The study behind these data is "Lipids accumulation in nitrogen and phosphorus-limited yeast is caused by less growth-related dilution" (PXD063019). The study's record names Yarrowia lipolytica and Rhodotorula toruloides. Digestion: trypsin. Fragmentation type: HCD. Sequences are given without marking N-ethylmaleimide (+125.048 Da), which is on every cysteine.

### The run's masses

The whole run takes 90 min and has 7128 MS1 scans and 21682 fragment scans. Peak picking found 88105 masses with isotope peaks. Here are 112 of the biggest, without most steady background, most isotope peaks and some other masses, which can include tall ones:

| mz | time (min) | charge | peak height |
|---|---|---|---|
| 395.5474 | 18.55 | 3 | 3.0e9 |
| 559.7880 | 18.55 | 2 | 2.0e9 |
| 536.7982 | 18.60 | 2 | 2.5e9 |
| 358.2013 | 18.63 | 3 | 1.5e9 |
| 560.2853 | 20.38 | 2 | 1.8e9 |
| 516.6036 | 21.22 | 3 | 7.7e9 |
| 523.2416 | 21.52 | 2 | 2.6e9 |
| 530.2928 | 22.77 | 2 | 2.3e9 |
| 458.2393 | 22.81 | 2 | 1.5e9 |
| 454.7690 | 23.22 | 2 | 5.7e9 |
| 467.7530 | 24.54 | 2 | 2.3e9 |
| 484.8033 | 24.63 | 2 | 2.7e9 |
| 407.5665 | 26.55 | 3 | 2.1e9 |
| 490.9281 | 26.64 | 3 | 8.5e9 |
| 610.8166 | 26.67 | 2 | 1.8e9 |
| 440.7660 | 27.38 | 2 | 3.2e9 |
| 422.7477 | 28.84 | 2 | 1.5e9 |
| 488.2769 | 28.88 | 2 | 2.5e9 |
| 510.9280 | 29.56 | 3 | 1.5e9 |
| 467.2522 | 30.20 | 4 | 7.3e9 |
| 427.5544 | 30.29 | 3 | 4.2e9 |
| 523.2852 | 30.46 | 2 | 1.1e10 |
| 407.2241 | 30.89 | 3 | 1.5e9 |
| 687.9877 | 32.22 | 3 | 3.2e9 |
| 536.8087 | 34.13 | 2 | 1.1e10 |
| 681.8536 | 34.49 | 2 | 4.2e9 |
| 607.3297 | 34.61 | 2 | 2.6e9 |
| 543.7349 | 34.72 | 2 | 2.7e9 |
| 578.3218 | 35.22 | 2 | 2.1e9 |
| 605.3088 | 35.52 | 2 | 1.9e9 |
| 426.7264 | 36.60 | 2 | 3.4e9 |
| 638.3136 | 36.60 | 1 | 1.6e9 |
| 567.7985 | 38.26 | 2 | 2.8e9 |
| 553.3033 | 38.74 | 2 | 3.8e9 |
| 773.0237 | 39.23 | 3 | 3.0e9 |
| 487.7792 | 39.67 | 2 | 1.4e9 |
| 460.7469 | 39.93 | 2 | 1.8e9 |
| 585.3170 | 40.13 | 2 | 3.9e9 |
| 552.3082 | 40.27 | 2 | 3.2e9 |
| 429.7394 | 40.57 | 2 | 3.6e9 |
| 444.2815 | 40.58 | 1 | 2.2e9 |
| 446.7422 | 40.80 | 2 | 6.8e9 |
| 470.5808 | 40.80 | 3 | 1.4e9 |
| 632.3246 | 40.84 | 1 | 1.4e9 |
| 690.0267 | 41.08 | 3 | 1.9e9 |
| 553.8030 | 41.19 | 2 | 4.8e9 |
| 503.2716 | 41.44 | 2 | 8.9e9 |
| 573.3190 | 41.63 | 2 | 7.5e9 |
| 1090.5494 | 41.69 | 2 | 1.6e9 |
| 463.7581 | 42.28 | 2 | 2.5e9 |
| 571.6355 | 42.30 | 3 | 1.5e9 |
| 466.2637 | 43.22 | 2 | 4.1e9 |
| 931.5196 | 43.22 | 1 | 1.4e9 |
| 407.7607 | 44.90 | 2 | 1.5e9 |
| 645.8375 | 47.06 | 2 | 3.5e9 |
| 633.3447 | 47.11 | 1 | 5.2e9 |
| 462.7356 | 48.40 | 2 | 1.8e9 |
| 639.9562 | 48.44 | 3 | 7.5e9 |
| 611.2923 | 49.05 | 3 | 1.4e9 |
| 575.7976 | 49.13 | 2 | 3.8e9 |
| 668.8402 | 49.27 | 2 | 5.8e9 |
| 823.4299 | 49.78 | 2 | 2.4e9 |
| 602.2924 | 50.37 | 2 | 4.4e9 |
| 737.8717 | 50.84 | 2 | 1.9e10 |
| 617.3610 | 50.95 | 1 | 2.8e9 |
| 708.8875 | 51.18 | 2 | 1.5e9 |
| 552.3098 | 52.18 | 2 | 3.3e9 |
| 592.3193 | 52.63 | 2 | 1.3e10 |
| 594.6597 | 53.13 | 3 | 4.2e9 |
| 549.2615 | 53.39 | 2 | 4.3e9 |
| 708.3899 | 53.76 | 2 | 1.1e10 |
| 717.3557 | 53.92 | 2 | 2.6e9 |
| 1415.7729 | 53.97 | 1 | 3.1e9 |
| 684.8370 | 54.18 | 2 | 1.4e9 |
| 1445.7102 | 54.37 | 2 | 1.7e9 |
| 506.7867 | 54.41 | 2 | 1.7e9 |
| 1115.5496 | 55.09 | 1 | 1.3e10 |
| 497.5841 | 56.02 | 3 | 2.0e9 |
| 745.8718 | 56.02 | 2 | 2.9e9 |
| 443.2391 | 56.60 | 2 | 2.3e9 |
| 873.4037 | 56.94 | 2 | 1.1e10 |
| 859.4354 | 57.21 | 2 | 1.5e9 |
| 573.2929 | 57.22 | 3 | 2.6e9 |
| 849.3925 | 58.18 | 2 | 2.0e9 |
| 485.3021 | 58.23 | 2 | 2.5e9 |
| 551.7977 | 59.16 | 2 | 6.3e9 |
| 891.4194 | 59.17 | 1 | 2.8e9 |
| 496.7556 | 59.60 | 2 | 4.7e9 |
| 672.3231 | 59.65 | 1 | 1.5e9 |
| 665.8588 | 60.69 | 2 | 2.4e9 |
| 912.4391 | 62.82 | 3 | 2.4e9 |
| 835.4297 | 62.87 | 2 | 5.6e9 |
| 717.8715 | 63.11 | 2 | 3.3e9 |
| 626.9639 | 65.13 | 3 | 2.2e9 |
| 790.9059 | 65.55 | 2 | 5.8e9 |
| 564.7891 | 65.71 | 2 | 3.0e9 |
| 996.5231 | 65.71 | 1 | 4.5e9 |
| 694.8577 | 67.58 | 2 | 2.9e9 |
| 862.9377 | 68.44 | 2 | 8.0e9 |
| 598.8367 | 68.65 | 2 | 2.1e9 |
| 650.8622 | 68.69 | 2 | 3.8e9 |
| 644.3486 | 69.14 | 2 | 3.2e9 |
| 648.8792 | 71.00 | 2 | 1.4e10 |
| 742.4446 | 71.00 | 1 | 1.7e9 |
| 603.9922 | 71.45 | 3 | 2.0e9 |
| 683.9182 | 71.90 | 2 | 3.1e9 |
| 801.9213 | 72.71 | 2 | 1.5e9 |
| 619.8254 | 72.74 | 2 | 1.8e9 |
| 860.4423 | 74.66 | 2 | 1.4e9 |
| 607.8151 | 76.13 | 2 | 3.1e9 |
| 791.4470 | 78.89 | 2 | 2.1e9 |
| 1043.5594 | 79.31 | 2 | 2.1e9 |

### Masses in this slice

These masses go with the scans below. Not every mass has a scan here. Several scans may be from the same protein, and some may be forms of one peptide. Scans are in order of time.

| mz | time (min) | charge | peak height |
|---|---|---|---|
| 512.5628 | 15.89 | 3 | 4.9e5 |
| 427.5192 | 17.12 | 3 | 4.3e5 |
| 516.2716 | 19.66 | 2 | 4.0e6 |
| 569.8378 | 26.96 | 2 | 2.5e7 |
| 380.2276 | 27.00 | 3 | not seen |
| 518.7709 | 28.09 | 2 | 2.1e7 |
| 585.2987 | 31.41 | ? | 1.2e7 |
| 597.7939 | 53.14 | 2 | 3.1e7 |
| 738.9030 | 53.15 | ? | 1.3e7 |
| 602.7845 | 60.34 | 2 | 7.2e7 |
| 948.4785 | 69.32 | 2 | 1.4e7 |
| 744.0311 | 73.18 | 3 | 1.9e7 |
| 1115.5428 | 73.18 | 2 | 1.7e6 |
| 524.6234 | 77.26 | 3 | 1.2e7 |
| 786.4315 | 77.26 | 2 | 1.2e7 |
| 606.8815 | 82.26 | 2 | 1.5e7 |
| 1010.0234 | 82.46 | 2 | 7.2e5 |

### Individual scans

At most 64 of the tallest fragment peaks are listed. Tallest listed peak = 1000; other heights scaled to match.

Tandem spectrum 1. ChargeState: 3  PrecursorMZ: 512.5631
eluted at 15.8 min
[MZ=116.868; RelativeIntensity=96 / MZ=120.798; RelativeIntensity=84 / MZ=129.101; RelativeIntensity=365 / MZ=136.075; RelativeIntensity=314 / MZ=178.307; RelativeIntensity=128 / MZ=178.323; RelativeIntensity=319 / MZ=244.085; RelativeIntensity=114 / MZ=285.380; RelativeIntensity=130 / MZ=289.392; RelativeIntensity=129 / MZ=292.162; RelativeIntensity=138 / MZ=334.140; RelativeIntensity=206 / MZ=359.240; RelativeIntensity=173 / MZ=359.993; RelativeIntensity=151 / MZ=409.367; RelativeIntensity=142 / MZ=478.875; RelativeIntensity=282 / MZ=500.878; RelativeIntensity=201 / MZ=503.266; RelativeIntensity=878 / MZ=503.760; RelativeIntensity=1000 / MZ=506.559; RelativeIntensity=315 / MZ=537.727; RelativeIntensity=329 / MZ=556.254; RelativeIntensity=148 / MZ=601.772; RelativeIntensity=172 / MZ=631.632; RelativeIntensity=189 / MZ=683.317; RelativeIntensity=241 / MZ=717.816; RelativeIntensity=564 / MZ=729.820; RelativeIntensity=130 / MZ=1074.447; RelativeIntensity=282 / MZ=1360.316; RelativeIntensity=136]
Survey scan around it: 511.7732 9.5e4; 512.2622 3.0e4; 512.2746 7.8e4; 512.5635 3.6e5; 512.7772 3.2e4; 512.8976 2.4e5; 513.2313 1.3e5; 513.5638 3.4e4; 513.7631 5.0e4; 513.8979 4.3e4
Possible identities: no reliable match

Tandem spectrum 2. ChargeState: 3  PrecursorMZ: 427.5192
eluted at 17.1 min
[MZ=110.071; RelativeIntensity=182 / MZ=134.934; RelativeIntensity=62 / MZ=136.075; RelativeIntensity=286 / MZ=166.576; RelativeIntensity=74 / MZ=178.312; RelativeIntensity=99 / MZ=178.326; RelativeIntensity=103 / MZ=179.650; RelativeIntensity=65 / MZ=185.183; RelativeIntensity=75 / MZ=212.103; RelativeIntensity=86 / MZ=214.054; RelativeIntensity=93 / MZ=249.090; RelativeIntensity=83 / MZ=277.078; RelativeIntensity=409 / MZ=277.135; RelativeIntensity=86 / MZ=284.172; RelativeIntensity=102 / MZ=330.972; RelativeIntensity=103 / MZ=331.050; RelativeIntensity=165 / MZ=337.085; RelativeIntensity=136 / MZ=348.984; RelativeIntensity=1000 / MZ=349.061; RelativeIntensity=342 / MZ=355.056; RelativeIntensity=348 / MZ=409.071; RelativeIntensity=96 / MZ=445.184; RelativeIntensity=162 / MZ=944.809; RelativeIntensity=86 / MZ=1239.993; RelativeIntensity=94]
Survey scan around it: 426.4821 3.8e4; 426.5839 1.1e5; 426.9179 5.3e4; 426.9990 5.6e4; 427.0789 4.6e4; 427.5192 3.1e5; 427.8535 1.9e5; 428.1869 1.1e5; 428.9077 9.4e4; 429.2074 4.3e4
Possible identities: unassigned

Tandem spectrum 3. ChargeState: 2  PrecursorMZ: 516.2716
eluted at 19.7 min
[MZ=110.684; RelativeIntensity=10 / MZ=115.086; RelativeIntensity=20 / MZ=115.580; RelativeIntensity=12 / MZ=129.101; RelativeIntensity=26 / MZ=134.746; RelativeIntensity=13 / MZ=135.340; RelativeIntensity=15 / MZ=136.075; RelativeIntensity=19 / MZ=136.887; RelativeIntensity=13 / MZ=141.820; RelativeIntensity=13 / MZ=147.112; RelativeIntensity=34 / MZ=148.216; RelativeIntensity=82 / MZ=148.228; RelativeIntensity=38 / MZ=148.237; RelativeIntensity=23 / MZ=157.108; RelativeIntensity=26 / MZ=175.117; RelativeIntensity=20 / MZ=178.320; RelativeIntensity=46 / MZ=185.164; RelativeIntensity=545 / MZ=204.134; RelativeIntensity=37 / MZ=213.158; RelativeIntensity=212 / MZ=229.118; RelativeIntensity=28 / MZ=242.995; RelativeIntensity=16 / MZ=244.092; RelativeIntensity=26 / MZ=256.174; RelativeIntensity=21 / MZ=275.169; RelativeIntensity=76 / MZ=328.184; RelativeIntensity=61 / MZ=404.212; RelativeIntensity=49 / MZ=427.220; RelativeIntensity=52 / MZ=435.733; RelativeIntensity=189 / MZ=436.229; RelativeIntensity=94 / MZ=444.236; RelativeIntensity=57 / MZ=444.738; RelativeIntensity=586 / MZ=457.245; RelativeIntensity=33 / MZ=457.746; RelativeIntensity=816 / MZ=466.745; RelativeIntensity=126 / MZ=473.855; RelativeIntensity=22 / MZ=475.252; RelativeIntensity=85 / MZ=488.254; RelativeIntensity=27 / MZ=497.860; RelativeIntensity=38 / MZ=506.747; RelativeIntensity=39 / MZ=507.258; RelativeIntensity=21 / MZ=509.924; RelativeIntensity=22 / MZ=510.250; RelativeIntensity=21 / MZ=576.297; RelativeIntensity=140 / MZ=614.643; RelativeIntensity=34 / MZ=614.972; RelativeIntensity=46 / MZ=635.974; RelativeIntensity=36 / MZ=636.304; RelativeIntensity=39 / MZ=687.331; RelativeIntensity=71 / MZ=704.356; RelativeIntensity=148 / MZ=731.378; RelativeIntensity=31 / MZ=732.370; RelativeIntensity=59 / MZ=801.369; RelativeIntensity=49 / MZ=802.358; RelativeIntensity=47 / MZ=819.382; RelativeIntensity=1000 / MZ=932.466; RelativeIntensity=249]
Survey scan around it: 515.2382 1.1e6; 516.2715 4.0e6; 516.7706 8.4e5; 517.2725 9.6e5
Possible identities:
1. VLDQTAEAGK, 0.99
Matched peaks: {"819.382": "y8", "185.164": "a2", "932.466": "y9", "213.158": "b2", "704.356": "y7", "576.297": "y6", "475.252": "y5", "275.169": "y3", "687.331": "y7-NH3", "328.184": "b3", "801.369": "y8-H2O", "404.212": "y4", "802.358": "y8-NH3", "204.134": "y2", "147.112": "y1", "457.245": "y5-H2O", "229.118": "internal LD", "244.092": "internal DQ", "129.101": "y1-H2O", "507.258": "precursor-H2O++"}

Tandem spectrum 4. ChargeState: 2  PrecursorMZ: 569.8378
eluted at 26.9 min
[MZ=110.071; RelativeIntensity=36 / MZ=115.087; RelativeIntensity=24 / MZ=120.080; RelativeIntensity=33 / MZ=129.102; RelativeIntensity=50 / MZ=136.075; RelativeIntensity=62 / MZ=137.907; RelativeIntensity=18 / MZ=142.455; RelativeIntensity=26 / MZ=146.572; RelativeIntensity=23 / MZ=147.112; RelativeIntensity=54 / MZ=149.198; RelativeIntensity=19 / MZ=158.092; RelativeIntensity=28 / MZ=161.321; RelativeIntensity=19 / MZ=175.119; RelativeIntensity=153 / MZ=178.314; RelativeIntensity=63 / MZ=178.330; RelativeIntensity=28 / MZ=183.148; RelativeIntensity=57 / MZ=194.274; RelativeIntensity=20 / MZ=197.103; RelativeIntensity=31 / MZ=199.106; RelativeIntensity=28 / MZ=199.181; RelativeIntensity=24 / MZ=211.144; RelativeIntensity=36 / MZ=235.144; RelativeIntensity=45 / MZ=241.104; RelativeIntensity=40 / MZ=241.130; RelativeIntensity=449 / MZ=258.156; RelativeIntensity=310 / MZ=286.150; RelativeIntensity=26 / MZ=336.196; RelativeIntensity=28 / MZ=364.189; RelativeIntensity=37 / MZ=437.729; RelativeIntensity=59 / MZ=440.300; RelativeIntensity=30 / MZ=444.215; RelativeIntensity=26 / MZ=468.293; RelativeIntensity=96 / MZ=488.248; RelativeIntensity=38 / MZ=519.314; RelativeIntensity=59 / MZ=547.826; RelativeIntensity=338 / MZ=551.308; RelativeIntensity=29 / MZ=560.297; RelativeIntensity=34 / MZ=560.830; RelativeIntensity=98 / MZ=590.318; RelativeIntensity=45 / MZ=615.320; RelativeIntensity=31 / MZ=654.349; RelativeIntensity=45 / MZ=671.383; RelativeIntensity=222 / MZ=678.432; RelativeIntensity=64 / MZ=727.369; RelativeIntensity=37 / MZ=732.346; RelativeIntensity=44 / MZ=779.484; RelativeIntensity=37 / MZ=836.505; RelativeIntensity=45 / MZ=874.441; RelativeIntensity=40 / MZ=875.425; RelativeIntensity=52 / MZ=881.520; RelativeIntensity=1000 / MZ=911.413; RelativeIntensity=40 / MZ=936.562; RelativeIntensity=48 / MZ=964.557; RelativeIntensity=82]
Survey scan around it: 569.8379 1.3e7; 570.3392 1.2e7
Possible identities:
1. TRPIPITGQR, 0.99
Matched peaks: {"881.520": "y8", "241.130": "b2-NH3", "258.156": "b2", "671.383": "y6", "175.119": "y1", "560.830": "precursor-H2O++", "468.293": "b4", "964.557": "b9", "678.432": "b6", "519.314": "y9++", "183.148": "internal PI-CO", "936.562": "a9", "836.505": "b8", "779.484": "b7", "211.144": "internal PI", "440.300": "a4", "336.196": "y6++", "158.092": "y1-NH3", "286.150": "y2-NH3"}

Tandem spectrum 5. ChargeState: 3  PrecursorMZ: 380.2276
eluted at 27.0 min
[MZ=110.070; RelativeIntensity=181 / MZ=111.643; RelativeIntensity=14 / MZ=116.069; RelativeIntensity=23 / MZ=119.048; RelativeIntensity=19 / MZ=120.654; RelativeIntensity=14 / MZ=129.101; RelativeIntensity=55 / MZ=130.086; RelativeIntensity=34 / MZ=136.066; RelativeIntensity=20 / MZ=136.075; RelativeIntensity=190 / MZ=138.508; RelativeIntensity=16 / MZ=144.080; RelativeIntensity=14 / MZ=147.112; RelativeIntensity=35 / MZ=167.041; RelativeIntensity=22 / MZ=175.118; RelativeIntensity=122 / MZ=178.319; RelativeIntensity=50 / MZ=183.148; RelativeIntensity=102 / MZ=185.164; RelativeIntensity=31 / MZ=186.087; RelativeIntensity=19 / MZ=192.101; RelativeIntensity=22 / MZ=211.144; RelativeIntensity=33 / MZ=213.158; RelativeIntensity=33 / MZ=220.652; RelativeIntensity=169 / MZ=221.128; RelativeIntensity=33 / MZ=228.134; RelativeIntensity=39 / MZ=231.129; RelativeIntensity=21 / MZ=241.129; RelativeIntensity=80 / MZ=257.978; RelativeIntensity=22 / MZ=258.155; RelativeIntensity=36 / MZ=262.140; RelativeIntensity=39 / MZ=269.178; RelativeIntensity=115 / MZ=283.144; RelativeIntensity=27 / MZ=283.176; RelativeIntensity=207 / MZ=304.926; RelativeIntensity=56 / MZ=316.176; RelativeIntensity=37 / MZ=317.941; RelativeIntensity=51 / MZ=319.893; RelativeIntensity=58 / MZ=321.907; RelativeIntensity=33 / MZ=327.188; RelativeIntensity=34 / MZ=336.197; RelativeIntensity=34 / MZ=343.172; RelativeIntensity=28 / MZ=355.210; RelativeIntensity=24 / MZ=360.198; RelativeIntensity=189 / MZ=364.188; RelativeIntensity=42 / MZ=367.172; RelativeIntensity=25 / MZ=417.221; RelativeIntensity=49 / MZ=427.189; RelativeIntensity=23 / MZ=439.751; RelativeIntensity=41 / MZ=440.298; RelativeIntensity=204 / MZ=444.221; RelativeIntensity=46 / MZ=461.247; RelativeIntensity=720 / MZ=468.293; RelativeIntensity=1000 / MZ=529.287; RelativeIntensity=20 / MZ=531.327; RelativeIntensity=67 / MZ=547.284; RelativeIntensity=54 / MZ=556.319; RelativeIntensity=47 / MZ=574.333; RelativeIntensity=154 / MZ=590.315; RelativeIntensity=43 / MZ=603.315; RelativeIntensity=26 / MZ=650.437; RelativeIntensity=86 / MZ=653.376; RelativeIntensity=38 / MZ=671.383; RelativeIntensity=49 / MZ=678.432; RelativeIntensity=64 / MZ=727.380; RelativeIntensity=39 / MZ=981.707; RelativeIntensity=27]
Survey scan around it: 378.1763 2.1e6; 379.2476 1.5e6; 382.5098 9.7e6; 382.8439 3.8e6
Same neutral mass as scan 4, in a different charge state and at about the same time. Recurring here: that scan's b2, b4, b6, y1, y6 and y6++.
Possible identities:
1. TRPIPITGQR, 0.99
Matched peaks: {"468.293": "b4", "461.247": "y4", "283.176": "b5++", "440.298": "a4", "360.198": "y3", "574.333": "y5", "175.118": "y1", "183.148": "internal PI-CO", "650.437": "a6", "241.129": "b2-NH3", "678.432": "b6", "671.383": "y6", "556.319": "y5-H2O", "444.221": "y4-NH3", "653.376": "y6-H2O", "258.155": "b2", "327.188": "y6-H2O++", "336.197": "y6++", "211.144": "internal PI", "343.172": "y3-NH3", "355.210": "b3", "231.129": "y4++", "186.087": "internal GQ"}

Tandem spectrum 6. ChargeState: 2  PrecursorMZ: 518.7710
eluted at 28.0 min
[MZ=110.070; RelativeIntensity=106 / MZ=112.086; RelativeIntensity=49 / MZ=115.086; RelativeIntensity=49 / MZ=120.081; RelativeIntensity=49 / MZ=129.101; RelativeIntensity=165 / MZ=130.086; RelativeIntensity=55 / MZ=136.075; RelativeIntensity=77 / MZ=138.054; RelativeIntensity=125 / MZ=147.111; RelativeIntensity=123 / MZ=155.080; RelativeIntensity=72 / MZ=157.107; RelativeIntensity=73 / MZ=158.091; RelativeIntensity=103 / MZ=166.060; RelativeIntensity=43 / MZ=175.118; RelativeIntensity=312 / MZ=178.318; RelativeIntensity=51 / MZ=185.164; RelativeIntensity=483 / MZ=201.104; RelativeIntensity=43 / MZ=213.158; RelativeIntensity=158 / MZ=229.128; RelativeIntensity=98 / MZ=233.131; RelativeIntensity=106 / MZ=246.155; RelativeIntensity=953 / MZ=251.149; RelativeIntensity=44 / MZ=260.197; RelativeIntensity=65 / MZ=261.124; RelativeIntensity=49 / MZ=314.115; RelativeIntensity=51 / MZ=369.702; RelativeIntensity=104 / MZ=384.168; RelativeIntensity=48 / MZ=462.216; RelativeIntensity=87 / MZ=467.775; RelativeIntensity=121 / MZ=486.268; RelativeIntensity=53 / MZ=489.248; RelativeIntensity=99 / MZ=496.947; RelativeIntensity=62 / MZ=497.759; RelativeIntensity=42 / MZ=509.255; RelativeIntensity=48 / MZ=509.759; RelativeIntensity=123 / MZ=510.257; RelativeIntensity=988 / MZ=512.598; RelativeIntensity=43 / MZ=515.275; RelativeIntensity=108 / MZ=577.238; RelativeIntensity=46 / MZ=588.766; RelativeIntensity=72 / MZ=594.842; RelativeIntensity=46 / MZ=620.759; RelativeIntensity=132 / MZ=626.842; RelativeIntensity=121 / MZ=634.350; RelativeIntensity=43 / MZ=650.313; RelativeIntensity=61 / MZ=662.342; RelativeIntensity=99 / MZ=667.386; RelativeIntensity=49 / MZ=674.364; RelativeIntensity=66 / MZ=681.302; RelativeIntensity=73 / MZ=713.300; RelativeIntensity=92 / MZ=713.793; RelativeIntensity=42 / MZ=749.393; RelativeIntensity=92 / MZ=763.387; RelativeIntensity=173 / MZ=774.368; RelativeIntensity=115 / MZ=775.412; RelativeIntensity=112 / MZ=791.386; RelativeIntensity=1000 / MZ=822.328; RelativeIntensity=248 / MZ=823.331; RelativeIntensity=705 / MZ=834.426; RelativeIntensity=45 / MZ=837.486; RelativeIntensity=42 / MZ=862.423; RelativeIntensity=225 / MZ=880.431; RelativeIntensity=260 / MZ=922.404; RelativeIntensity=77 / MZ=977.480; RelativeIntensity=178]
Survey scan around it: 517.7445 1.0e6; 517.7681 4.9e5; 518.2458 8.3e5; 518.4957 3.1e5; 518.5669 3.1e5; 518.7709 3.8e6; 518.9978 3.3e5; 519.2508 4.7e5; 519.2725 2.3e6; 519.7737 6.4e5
Possible identities:
1. RMVQFEAR, 0.99
Matched peaks: {"791.386": "b6", "510.257": "precursor-NH3++", "246.155": "y2", "175.118": "y1", "880.431": "y7", "862.423": "b7", "763.387": "a6", "509.759": "precursor-H2O++", "774.368": "b6-NH3", "515.275": "b4", "158.091": "y1-NH3", "662.342": "b5", "229.128": "y2-NH3", "749.393": "y6", "157.107": "y1-H2O", "650.313": "y5", "120.081": "imm. F", "112.086": "imm. R-NH3", "834.426": "a7", "634.350": "a5"}

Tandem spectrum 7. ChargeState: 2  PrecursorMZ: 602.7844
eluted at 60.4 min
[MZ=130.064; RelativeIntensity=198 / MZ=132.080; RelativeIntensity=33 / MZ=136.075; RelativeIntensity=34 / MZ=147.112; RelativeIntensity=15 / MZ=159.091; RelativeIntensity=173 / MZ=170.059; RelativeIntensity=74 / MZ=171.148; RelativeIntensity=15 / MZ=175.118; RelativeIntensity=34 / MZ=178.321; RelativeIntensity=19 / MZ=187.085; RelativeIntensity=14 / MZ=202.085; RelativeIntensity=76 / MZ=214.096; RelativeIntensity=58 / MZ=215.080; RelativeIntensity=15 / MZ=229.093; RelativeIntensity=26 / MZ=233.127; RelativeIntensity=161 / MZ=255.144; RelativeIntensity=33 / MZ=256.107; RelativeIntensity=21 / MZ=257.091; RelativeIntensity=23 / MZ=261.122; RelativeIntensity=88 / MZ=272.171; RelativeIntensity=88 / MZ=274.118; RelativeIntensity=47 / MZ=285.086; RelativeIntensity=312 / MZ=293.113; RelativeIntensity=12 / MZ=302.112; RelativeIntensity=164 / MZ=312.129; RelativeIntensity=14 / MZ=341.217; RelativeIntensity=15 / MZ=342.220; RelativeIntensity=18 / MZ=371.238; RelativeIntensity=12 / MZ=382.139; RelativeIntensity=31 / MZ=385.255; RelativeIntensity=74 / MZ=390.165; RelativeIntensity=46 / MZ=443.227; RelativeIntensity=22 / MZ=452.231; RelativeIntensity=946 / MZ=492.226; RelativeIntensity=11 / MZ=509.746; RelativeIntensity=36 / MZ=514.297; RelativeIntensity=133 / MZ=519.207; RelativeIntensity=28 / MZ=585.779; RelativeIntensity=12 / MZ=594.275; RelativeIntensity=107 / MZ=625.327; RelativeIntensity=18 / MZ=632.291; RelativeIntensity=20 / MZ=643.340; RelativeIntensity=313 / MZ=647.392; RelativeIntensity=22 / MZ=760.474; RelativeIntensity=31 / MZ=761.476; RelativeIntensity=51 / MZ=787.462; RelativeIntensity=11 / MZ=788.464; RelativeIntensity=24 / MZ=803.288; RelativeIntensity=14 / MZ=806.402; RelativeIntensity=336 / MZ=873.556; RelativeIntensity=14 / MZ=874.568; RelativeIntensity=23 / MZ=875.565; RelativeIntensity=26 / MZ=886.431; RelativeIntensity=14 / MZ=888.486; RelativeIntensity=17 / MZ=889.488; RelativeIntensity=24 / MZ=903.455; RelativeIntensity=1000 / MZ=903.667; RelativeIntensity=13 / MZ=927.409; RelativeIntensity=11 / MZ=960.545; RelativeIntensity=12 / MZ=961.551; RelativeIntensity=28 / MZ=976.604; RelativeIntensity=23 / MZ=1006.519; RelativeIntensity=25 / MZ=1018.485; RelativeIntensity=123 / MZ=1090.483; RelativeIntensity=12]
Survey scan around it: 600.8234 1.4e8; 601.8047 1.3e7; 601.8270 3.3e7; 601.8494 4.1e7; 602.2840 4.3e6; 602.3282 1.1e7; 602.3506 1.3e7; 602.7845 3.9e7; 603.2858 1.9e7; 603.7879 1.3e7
Possible identities:
1. WDPYEELPR, 0.99
Matched peaks: {"903.455": "y7", "452.231": "y7++", "806.402": "y6", "643.340": "y5", "159.091": "imm. W", "302.112": "b2", "233.127": "internal PY-CO", "514.297": "y4", "1018.485": "y8", "594.275": "precursor-NH3++", "261.122": "internal PY", "272.171": "y2", "385.255": "y3", "274.118": "a2", "390.165": "internal PYE", "509.746": "y8++", "175.118": "y1", "136.075": "imm. Y", "255.144": "y2-NH3", "519.207": "internal PYEE", "443.227": "y7-H2O++", "632.291": "internal PYEEL", "625.327": "y5-H2O", "886.431": "y7-NH3", "293.113": "internal YE"}

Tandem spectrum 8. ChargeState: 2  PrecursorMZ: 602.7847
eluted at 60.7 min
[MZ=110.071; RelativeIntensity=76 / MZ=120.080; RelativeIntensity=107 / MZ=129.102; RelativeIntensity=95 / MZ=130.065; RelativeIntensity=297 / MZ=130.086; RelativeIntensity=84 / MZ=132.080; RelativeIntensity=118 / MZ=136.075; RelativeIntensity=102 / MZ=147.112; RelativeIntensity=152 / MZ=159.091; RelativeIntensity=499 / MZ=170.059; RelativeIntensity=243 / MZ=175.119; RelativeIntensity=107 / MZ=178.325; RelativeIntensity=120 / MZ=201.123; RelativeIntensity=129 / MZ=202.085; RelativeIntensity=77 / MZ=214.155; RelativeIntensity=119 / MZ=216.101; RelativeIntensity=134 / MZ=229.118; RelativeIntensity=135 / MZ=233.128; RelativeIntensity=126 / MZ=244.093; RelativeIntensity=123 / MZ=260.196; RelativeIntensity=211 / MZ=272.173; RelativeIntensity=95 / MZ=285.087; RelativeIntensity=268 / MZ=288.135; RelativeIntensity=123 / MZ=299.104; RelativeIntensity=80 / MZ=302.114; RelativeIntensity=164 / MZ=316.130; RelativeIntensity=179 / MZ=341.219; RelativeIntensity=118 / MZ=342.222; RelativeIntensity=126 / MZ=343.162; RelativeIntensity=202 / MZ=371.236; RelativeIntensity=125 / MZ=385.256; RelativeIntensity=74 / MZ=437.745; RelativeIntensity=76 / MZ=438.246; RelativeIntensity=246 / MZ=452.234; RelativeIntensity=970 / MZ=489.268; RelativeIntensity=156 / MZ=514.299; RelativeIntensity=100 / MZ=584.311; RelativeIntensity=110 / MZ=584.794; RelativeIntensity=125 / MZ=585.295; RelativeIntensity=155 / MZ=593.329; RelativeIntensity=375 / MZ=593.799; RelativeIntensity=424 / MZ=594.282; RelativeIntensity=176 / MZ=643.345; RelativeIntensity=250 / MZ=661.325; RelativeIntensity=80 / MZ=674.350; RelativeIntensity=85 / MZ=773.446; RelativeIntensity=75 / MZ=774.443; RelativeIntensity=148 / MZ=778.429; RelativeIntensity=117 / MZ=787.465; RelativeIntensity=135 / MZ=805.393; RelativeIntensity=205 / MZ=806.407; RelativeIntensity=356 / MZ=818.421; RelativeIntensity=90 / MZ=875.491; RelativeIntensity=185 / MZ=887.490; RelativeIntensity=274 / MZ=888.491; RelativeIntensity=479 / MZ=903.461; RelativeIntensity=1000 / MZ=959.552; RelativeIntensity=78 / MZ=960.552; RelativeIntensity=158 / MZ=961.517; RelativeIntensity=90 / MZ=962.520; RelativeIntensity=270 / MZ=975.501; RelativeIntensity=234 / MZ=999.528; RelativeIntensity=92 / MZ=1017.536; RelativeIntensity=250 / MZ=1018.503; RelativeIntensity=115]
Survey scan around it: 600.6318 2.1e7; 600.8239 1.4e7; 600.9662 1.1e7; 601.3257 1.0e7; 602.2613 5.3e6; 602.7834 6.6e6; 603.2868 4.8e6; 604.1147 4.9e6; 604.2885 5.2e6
Same precursor as scan 7 and at about the same time. The peaks in common include that scan's y2, y3, y4, y5, y6, y7, y7++ and y8.
Possible identities:
1. WDPYEELPR, 0.99
Matched peaks: {"903.461": "y7", "452.234": "y7++", "159.091": "imm. W", "806.407": "y6", "643.345": "y5", "594.282": "precursor-NH3++", "302.114": "b2", "1018.503": "y8", "175.119": "y1", "136.075": "imm. Y", "514.299": "y4", "272.173": "y2", "385.256": "y3"}

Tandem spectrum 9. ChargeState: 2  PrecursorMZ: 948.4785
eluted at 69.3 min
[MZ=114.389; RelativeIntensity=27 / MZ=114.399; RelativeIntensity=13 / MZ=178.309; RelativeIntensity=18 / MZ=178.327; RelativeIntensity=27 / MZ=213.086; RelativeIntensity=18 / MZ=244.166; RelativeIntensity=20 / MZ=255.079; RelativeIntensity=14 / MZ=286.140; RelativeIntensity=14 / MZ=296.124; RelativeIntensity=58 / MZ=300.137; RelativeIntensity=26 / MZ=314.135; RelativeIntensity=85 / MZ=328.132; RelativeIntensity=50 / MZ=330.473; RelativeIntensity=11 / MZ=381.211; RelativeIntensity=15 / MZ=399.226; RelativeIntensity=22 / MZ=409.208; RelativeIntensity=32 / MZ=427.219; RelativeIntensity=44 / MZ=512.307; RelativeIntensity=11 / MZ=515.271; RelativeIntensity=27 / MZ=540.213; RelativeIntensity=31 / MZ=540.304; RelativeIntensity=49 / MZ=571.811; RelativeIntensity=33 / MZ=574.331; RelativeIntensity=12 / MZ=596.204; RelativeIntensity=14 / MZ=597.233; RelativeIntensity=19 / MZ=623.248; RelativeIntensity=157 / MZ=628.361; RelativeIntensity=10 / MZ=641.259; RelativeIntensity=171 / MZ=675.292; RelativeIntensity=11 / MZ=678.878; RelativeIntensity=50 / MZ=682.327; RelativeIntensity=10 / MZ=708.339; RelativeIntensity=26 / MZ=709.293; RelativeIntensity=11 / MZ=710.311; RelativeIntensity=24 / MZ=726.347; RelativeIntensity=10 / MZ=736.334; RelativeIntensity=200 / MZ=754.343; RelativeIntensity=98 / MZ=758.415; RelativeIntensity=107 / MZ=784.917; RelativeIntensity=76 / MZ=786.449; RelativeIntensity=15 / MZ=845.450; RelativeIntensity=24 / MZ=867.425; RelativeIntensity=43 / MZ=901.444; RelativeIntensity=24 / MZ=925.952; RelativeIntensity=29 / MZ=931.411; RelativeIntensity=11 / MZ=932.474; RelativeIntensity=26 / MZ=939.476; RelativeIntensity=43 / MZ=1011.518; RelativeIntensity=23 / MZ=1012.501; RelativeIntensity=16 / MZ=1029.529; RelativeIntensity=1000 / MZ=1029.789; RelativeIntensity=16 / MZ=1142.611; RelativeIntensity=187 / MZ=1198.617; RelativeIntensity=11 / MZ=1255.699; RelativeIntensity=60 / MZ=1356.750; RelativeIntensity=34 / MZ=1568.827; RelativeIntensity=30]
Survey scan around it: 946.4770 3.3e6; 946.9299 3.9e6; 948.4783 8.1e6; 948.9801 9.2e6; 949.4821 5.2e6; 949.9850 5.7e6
Possible identities:
1. CVPDTLLPSSPSSSRPK, 0.99
Matched peaks: {"1029.529": "y10", "736.334": "b6-H2O", "1142.611": "y11", "641.259": "b5", "623.248": "b5-H2O", "758.415": "y7", "754.343": "b6", "314.135": "internal PDT", "784.917": "y15++", "1255.699": "y12", "296.124": "internal PDT-H2O", "678.878": "y13++", "328.132": "b2", "540.304": "internal PDTLL", "427.219": "internal PDTL", "939.476": "precursor-H2O++", "867.425": "b7", "1356.750": "y13", "571.811": "y11++", "540.213": "b4", "1568.827": "y15", "515.271": "y10++", "300.137": "a2", "932.474": "y9", "845.450": "y8", "1011.518": "y10-H2O", "244.166": "y2", "213.086": "internal PD", "1012.501": "y10-NH3", "574.331": "y5", "726.347": "a6"}

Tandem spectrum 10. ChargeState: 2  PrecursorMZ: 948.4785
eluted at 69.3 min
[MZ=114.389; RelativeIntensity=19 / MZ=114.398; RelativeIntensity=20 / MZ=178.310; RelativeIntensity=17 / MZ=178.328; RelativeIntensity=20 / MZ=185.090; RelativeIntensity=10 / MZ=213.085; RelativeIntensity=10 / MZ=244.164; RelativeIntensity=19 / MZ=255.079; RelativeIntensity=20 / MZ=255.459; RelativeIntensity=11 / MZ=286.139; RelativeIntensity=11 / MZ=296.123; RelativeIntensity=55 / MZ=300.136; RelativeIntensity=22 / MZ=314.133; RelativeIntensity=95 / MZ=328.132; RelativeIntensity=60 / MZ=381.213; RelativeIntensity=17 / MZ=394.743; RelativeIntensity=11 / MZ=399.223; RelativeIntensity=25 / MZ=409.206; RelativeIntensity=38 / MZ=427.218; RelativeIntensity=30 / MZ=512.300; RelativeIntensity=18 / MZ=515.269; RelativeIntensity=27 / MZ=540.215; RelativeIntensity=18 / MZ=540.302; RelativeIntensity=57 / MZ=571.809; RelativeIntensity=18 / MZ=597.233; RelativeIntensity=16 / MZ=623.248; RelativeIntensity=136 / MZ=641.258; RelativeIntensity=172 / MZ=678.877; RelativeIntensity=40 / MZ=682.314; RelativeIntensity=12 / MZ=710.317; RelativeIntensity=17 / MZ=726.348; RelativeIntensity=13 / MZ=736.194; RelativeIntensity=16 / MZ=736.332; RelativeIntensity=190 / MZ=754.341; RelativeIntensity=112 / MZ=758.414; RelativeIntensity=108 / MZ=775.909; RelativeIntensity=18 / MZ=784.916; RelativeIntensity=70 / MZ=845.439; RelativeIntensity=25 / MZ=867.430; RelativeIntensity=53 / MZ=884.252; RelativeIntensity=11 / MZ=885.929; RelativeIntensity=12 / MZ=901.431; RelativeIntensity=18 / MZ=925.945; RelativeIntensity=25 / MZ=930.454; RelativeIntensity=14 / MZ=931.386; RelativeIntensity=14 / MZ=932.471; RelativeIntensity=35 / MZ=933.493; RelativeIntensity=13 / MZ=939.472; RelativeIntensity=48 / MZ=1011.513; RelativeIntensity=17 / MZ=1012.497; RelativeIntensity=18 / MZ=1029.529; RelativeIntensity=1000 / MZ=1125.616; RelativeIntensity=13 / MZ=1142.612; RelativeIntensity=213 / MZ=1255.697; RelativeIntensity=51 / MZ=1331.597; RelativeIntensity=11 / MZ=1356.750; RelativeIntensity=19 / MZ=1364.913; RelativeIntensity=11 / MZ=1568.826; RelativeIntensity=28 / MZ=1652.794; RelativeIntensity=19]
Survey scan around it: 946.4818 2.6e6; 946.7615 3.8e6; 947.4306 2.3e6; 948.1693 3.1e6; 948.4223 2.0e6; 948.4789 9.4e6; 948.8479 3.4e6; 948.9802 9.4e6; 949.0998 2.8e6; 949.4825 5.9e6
Same precursor as scan 9 and at about the same time. Recurring here: that scan's y10++, y11, y11++, y12, y13, y13++, y15 and y15++.
Possible identities:
1. CVPDTLLPSSPSSSRPK, 0.99
Matched peaks: {"1029.529": "y10", "1142.612": "y11", "736.332": "b6-H2O", "641.258": "b5", "623.248": "b5-H2O", "754.341": "b6", "758.414": "y7", "314.133": "internal PDT", "784.916": "y15++", "328.132": "b2", "540.302": "internal PDTLL", "296.123": "internal PDT-H2O", "867.430": "b7", "1255.697": "y12", "939.472": "precursor-H2O++", "678.877": "y13++", "932.471": "y9", "427.218": "internal PDTL", "1568.826": "y15", "515.269": "y10++", "845.439": "y8", "300.136": "a2", "1356.750": "y13", "1652.794": "b15", "244.164": "y2", "571.809": "y11++", "1012.497": "y10-NH3", "540.215": "b4", "775.909": "y15-H2O++", "1011.513": "y10-H2O", "726.348": "a6", "185.090": "internal PS", "213.085": "internal PD"}

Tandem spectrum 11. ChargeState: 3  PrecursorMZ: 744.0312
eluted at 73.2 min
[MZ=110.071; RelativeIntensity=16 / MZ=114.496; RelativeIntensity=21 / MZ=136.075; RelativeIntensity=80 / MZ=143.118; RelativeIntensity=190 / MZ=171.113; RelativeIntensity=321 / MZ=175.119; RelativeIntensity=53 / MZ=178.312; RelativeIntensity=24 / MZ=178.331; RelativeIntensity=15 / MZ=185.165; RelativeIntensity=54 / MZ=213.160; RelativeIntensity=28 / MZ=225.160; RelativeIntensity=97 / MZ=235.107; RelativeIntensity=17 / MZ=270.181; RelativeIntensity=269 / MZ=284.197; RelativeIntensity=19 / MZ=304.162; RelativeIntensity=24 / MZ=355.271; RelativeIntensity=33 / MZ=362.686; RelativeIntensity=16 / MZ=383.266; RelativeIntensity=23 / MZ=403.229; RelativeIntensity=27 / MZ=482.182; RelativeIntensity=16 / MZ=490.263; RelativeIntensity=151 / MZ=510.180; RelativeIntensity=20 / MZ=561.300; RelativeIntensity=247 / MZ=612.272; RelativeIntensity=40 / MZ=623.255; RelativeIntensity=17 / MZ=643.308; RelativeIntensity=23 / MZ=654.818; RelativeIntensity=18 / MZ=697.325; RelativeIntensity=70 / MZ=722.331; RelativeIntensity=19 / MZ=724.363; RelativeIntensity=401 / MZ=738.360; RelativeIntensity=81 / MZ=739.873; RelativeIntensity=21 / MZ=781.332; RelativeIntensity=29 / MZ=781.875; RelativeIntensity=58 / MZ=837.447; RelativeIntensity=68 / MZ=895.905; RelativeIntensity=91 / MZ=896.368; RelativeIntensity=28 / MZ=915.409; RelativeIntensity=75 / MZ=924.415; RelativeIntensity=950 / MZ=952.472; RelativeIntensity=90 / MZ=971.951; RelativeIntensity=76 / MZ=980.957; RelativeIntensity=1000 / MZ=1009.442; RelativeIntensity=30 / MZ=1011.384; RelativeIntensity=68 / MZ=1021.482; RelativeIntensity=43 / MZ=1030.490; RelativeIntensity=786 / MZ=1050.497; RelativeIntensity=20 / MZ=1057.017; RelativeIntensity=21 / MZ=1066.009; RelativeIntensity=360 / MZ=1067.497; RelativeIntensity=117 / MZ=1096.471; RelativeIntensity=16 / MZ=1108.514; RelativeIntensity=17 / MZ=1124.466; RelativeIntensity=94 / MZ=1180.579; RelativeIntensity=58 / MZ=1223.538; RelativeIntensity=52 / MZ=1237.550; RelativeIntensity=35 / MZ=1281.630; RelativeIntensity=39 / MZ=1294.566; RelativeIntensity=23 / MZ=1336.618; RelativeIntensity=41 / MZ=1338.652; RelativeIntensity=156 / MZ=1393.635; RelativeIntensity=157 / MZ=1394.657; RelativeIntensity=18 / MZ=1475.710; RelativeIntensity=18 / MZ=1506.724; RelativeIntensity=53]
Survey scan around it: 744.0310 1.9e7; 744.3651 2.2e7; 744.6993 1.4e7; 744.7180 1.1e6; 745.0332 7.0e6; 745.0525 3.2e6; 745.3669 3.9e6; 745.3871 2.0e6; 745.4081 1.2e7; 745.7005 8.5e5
Possible identities:
1. VAVIGCSHGTLDDIYASVER, 0.99
Matched peaks: {"980.957": "y17++", "924.415": "y16++", "1030.490": "y18++", "724.363": "y6", "1066.009": "y19++", "171.113": "b2", "270.181": "b3", "561.300": "y5", "143.118": "a2", "1393.635": "b13", "1338.652": "y12", "490.263": "y4", "1067.497": "y9", "895.905": "y15++", "952.472": "y8", "738.360": "y13++", "136.075": "imm. Y", "971.951": "y17-H2O++", "915.409": "y16-H2O++", "697.325": "b13++", "837.447": "y7", "1180.579": "y10", "781.875": "y14++", "185.165": "internal VI-CO", "1506.724": "b14", "175.119": "y1", "1021.482": "y18-H2O++", "1281.630": "y11", "355.271": "a4", "213.160": "internal VI", "403.229": "y3", "304.162": "y2", "383.266": "b4", "510.180": "internal GCSH", "1050.497": "b10", "284.197": "internal AVI", "1475.710": "y13", "235.107": "internal YA", "110.071": "imm. H", "362.686": "y6++"}

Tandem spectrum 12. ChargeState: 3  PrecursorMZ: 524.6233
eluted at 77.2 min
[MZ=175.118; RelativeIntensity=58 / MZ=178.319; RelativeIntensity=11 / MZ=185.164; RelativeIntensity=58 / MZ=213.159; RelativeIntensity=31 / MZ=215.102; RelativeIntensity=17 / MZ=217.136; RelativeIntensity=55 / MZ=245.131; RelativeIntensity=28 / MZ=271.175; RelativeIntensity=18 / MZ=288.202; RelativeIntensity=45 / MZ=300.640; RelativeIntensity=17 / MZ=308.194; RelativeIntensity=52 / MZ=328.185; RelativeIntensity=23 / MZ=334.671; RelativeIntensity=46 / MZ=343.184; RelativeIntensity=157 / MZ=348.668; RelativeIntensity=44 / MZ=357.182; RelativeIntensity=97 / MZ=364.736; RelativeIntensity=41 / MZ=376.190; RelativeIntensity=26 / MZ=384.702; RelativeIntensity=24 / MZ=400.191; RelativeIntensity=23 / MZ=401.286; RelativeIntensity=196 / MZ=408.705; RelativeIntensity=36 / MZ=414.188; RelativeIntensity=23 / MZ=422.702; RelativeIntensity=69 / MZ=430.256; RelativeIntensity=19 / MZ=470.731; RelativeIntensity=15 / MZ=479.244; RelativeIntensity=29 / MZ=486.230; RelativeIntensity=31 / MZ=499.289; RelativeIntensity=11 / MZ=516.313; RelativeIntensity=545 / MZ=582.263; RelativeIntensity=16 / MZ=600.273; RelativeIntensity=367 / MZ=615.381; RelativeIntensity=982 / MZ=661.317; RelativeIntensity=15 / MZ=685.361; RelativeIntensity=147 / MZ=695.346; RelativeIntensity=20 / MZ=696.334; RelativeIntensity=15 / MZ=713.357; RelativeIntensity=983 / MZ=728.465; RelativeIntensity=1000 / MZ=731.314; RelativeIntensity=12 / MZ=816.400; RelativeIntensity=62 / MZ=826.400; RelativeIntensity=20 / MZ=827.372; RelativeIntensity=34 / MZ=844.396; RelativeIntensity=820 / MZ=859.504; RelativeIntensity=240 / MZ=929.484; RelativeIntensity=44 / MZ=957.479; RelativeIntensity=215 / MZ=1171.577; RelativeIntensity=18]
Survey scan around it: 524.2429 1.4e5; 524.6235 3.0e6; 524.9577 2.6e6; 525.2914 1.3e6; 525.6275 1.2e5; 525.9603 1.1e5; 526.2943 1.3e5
Possible identities:
1. ERAENLMIVDLIR, 0.99
Matched peaks: {"728.465": "y6", "713.357": "b6", "615.381": "y5", "844.396": "b7", "516.313": "y4", "600.273": "b5", "859.504": "y7", "957.479": "b8", "401.286": "y3", "685.361": "a6", "422.702": "b7++", "816.400": "a7", "185.164": "internal IV-CO", "175.118": "y1", "217.136": "internal LM-CO", "308.194": "y5++", "288.202": "y2", "929.484": "a8", "348.668": "b6-NH3++", "364.736": "y6++", "827.372": "b7-NH3", "213.159": "internal IV", "486.230": "b4", "479.244": "b8++", "245.131": "internal LM", "328.185": "internal IVD", "414.188": "b7-NH3++", "695.346": "b6-H2O", "430.256": "y7++", "1171.577": "b10", "271.175": "y2-NH3", "215.102": "internal VD", "300.640": "b5++", "582.263": "b5-H2O", "470.731": "b8-NH3++", "696.334": "b6-NH3", "499.289": "y4-NH3"}

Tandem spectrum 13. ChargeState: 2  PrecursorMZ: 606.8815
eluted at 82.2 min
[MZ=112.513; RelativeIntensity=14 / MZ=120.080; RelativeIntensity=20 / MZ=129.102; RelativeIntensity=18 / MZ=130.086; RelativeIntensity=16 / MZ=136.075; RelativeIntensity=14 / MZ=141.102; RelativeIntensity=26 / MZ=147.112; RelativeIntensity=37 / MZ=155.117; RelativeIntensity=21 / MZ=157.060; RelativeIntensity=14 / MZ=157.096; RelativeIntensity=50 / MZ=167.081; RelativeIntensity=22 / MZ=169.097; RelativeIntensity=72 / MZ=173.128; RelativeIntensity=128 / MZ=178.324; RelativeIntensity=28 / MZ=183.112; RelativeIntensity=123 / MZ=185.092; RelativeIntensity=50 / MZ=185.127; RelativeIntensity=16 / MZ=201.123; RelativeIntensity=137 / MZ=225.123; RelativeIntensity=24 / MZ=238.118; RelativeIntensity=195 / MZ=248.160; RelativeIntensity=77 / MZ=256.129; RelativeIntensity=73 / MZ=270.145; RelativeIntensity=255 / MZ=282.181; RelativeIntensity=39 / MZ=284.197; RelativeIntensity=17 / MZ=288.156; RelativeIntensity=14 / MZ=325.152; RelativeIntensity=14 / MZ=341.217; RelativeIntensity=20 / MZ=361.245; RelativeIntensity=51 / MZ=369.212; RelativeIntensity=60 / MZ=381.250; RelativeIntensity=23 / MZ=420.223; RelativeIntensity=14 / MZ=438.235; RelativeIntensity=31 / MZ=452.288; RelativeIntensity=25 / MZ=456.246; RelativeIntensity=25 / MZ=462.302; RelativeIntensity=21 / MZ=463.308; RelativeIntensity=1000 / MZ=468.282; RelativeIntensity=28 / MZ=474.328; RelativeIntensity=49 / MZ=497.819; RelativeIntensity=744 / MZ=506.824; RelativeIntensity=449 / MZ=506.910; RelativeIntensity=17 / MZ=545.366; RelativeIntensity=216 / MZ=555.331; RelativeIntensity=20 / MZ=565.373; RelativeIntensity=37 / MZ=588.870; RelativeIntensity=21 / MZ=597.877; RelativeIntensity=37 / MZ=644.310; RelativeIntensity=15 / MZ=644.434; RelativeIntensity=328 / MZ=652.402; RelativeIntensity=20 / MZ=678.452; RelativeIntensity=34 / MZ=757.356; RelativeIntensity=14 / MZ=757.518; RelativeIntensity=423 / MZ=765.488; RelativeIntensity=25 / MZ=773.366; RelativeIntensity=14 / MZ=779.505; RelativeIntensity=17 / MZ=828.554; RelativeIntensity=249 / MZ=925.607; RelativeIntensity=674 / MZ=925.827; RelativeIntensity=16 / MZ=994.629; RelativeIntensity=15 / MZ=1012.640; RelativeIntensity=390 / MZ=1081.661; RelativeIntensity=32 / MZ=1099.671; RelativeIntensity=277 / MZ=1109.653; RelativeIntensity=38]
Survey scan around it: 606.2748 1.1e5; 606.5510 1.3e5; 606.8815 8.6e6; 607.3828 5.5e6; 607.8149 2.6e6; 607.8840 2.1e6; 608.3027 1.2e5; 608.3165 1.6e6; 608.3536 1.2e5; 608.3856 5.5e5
Possible identities:
1. LSSPALVALLTK, 0.99
Matched peaks: {"463.308": "y9++", "497.819": "y10-H2O++", "925.607": "y9", "506.824": "y10++", "757.518": "y7", "1012.640": "y10", "644.434": "y6", "1099.671": "y11", "270.145": "b3-H2O", "828.554": "y8", "545.366": "y5", "238.118": "internal SPA-H2O", "201.123": "b2", "173.128": "a2", "183.112": "b2-H2O", "248.160": "y2", "256.129": "internal SPA", "169.097": "internal PA", "369.212": "internal SPAL", "361.245": "y3", "185.092": "internal SP", "157.096": "internal SP-CO", "474.328": "y4", "282.181": "internal PAL", "597.877": "precursor-H2O++", "147.112": "y1", "565.373": "internal PALVAL", "1081.661": "y11-H2O", "438.235": "b5-H2O", "141.102": "internal PA-CO", "456.246": "b5", "452.288": "internal PALVA", "381.250": "internal PALV", "167.081": "internal SP-H2O", "129.102": "y1-H2O", "284.197": "internal ALV", "130.086": "y1-NH3", "185.127": "internal AL", "994.629": "y10-H2O", "288.156": "b3"}

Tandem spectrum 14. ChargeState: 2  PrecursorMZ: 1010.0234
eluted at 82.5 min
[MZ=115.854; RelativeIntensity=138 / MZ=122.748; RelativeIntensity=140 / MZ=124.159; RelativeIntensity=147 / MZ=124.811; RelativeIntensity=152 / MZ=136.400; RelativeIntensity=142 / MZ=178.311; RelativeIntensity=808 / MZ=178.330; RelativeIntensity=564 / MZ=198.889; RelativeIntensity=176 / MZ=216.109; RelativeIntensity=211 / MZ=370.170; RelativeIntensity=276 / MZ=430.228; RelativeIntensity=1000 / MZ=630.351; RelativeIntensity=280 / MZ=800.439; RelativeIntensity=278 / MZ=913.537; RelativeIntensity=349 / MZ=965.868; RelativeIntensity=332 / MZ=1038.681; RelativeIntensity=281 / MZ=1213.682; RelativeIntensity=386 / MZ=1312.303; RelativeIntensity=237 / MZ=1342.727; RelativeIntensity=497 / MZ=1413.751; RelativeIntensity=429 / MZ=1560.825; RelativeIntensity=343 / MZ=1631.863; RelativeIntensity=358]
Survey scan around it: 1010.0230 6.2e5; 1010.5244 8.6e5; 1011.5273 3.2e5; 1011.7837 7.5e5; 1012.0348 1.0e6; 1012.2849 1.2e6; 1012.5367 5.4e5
Possible identities:
1. SSAAAAFAEAQTLGLSLPDAK, 0.90
Matched peaks: {"430.228": "y4", "1342.727": "y13", "1413.751": "y14", "1213.682": "y12", "1631.863": "y16", "913.537": "y9", "1560.825": "y15", "630.351": "y6", "800.439": "y8", "370.170": "b5-H2O"}

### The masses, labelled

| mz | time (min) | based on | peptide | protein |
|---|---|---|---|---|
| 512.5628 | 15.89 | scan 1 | not assigned | - |
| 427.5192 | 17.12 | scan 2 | not assigned | - |
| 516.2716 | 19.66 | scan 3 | VLDQTAEAGK | Putative cytoplasm protein (A0A2T0A4N2) |
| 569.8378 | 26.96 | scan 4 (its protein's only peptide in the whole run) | TRPIPITGQR | Proteophosphoglycan 5 (A0A2S9ZZE2) (rests on one peptide) |
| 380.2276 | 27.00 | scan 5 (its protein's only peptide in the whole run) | TRPIPITGQR | Proteophosphoglycan 5 (A0A2S9ZZE2) (rests on one peptide) |
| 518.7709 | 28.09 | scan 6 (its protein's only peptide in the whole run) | RMVQFEAR | RHTO0S05e02938g1_1 (A0A061ATB4) (rests on one peptide) |
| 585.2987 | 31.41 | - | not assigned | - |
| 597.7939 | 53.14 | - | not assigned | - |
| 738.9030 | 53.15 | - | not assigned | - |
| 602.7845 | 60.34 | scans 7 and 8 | WDPYEELPR | BY PROTMAP: gi|342320593|gb|EGU12533.1| Ribosome biogenesis protein tsr1 [Rhodotorula glutinis ATCC 204091] (A0A0K3CM15) |
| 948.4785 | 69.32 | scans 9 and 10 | CVPDTLLPSSPSSSRPK | Putative cytoplasm protein (A0A2T0A4N2) |
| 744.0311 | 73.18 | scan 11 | VAVIGCSHGTLDDIYASVER | BY PROTMAP: gi|342320593|gb|EGU12533.1| Ribosome biogenesis protein tsr1 [Rhodotorula glutinis ATCC 204091] (A0A0K3CM15) |
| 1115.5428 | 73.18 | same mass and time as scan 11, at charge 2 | VAVIGCSHGTLDDIYASVER | BY PROTMAP: gi|342320593|gb|EGU12533.1| Ribosome biogenesis protein tsr1 [Rhodotorula glutinis ATCC 204091] (A0A0K3CM15) |
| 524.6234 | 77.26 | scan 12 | ERAENLMIVDLIR | aminodeoxychorismate synthase (A0A2T0AC74) |
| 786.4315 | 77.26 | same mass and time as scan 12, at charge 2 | ERAENLMIVDLIR | aminodeoxychorismate synthase (A0A2T0AC74) |
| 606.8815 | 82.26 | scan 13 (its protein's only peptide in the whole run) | LSSPALVALLTK | BY PROTMAP: gi|342320871|gb|EGU12809.1| SCF E3 ubiquitin ligase complex F-box protein grrA [Rhodotorula glutinis ATCC 204091] (A0A0K3CCV1) (rests on one peptide) |
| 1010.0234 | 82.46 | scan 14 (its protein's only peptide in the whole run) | SSAAAAFAEAQTLGLSLPDAK | NTH1 (rests on one peptide) |

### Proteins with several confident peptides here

- Scans 3, 9 and 10: 2 peptides of Putative cytoplasm protein (AAT19DRAFT_15732, A0A2T0A4N2). These scans cover residues 408-417 and 716-732 of its 1108 residues.
- Scans 7, 8 and 11: 2 peptides of BY PROTMAP: gi|342320593|gb|EGU12533.1| Ribosome biogenesis protein tsr1 [Rhodotorula glutinis ATCC 204091] (FGENESH: predicted gene_12.9, A0A0K3CM15). These scans cover residues 969-977 and 1366-1385 of its 1957 residues.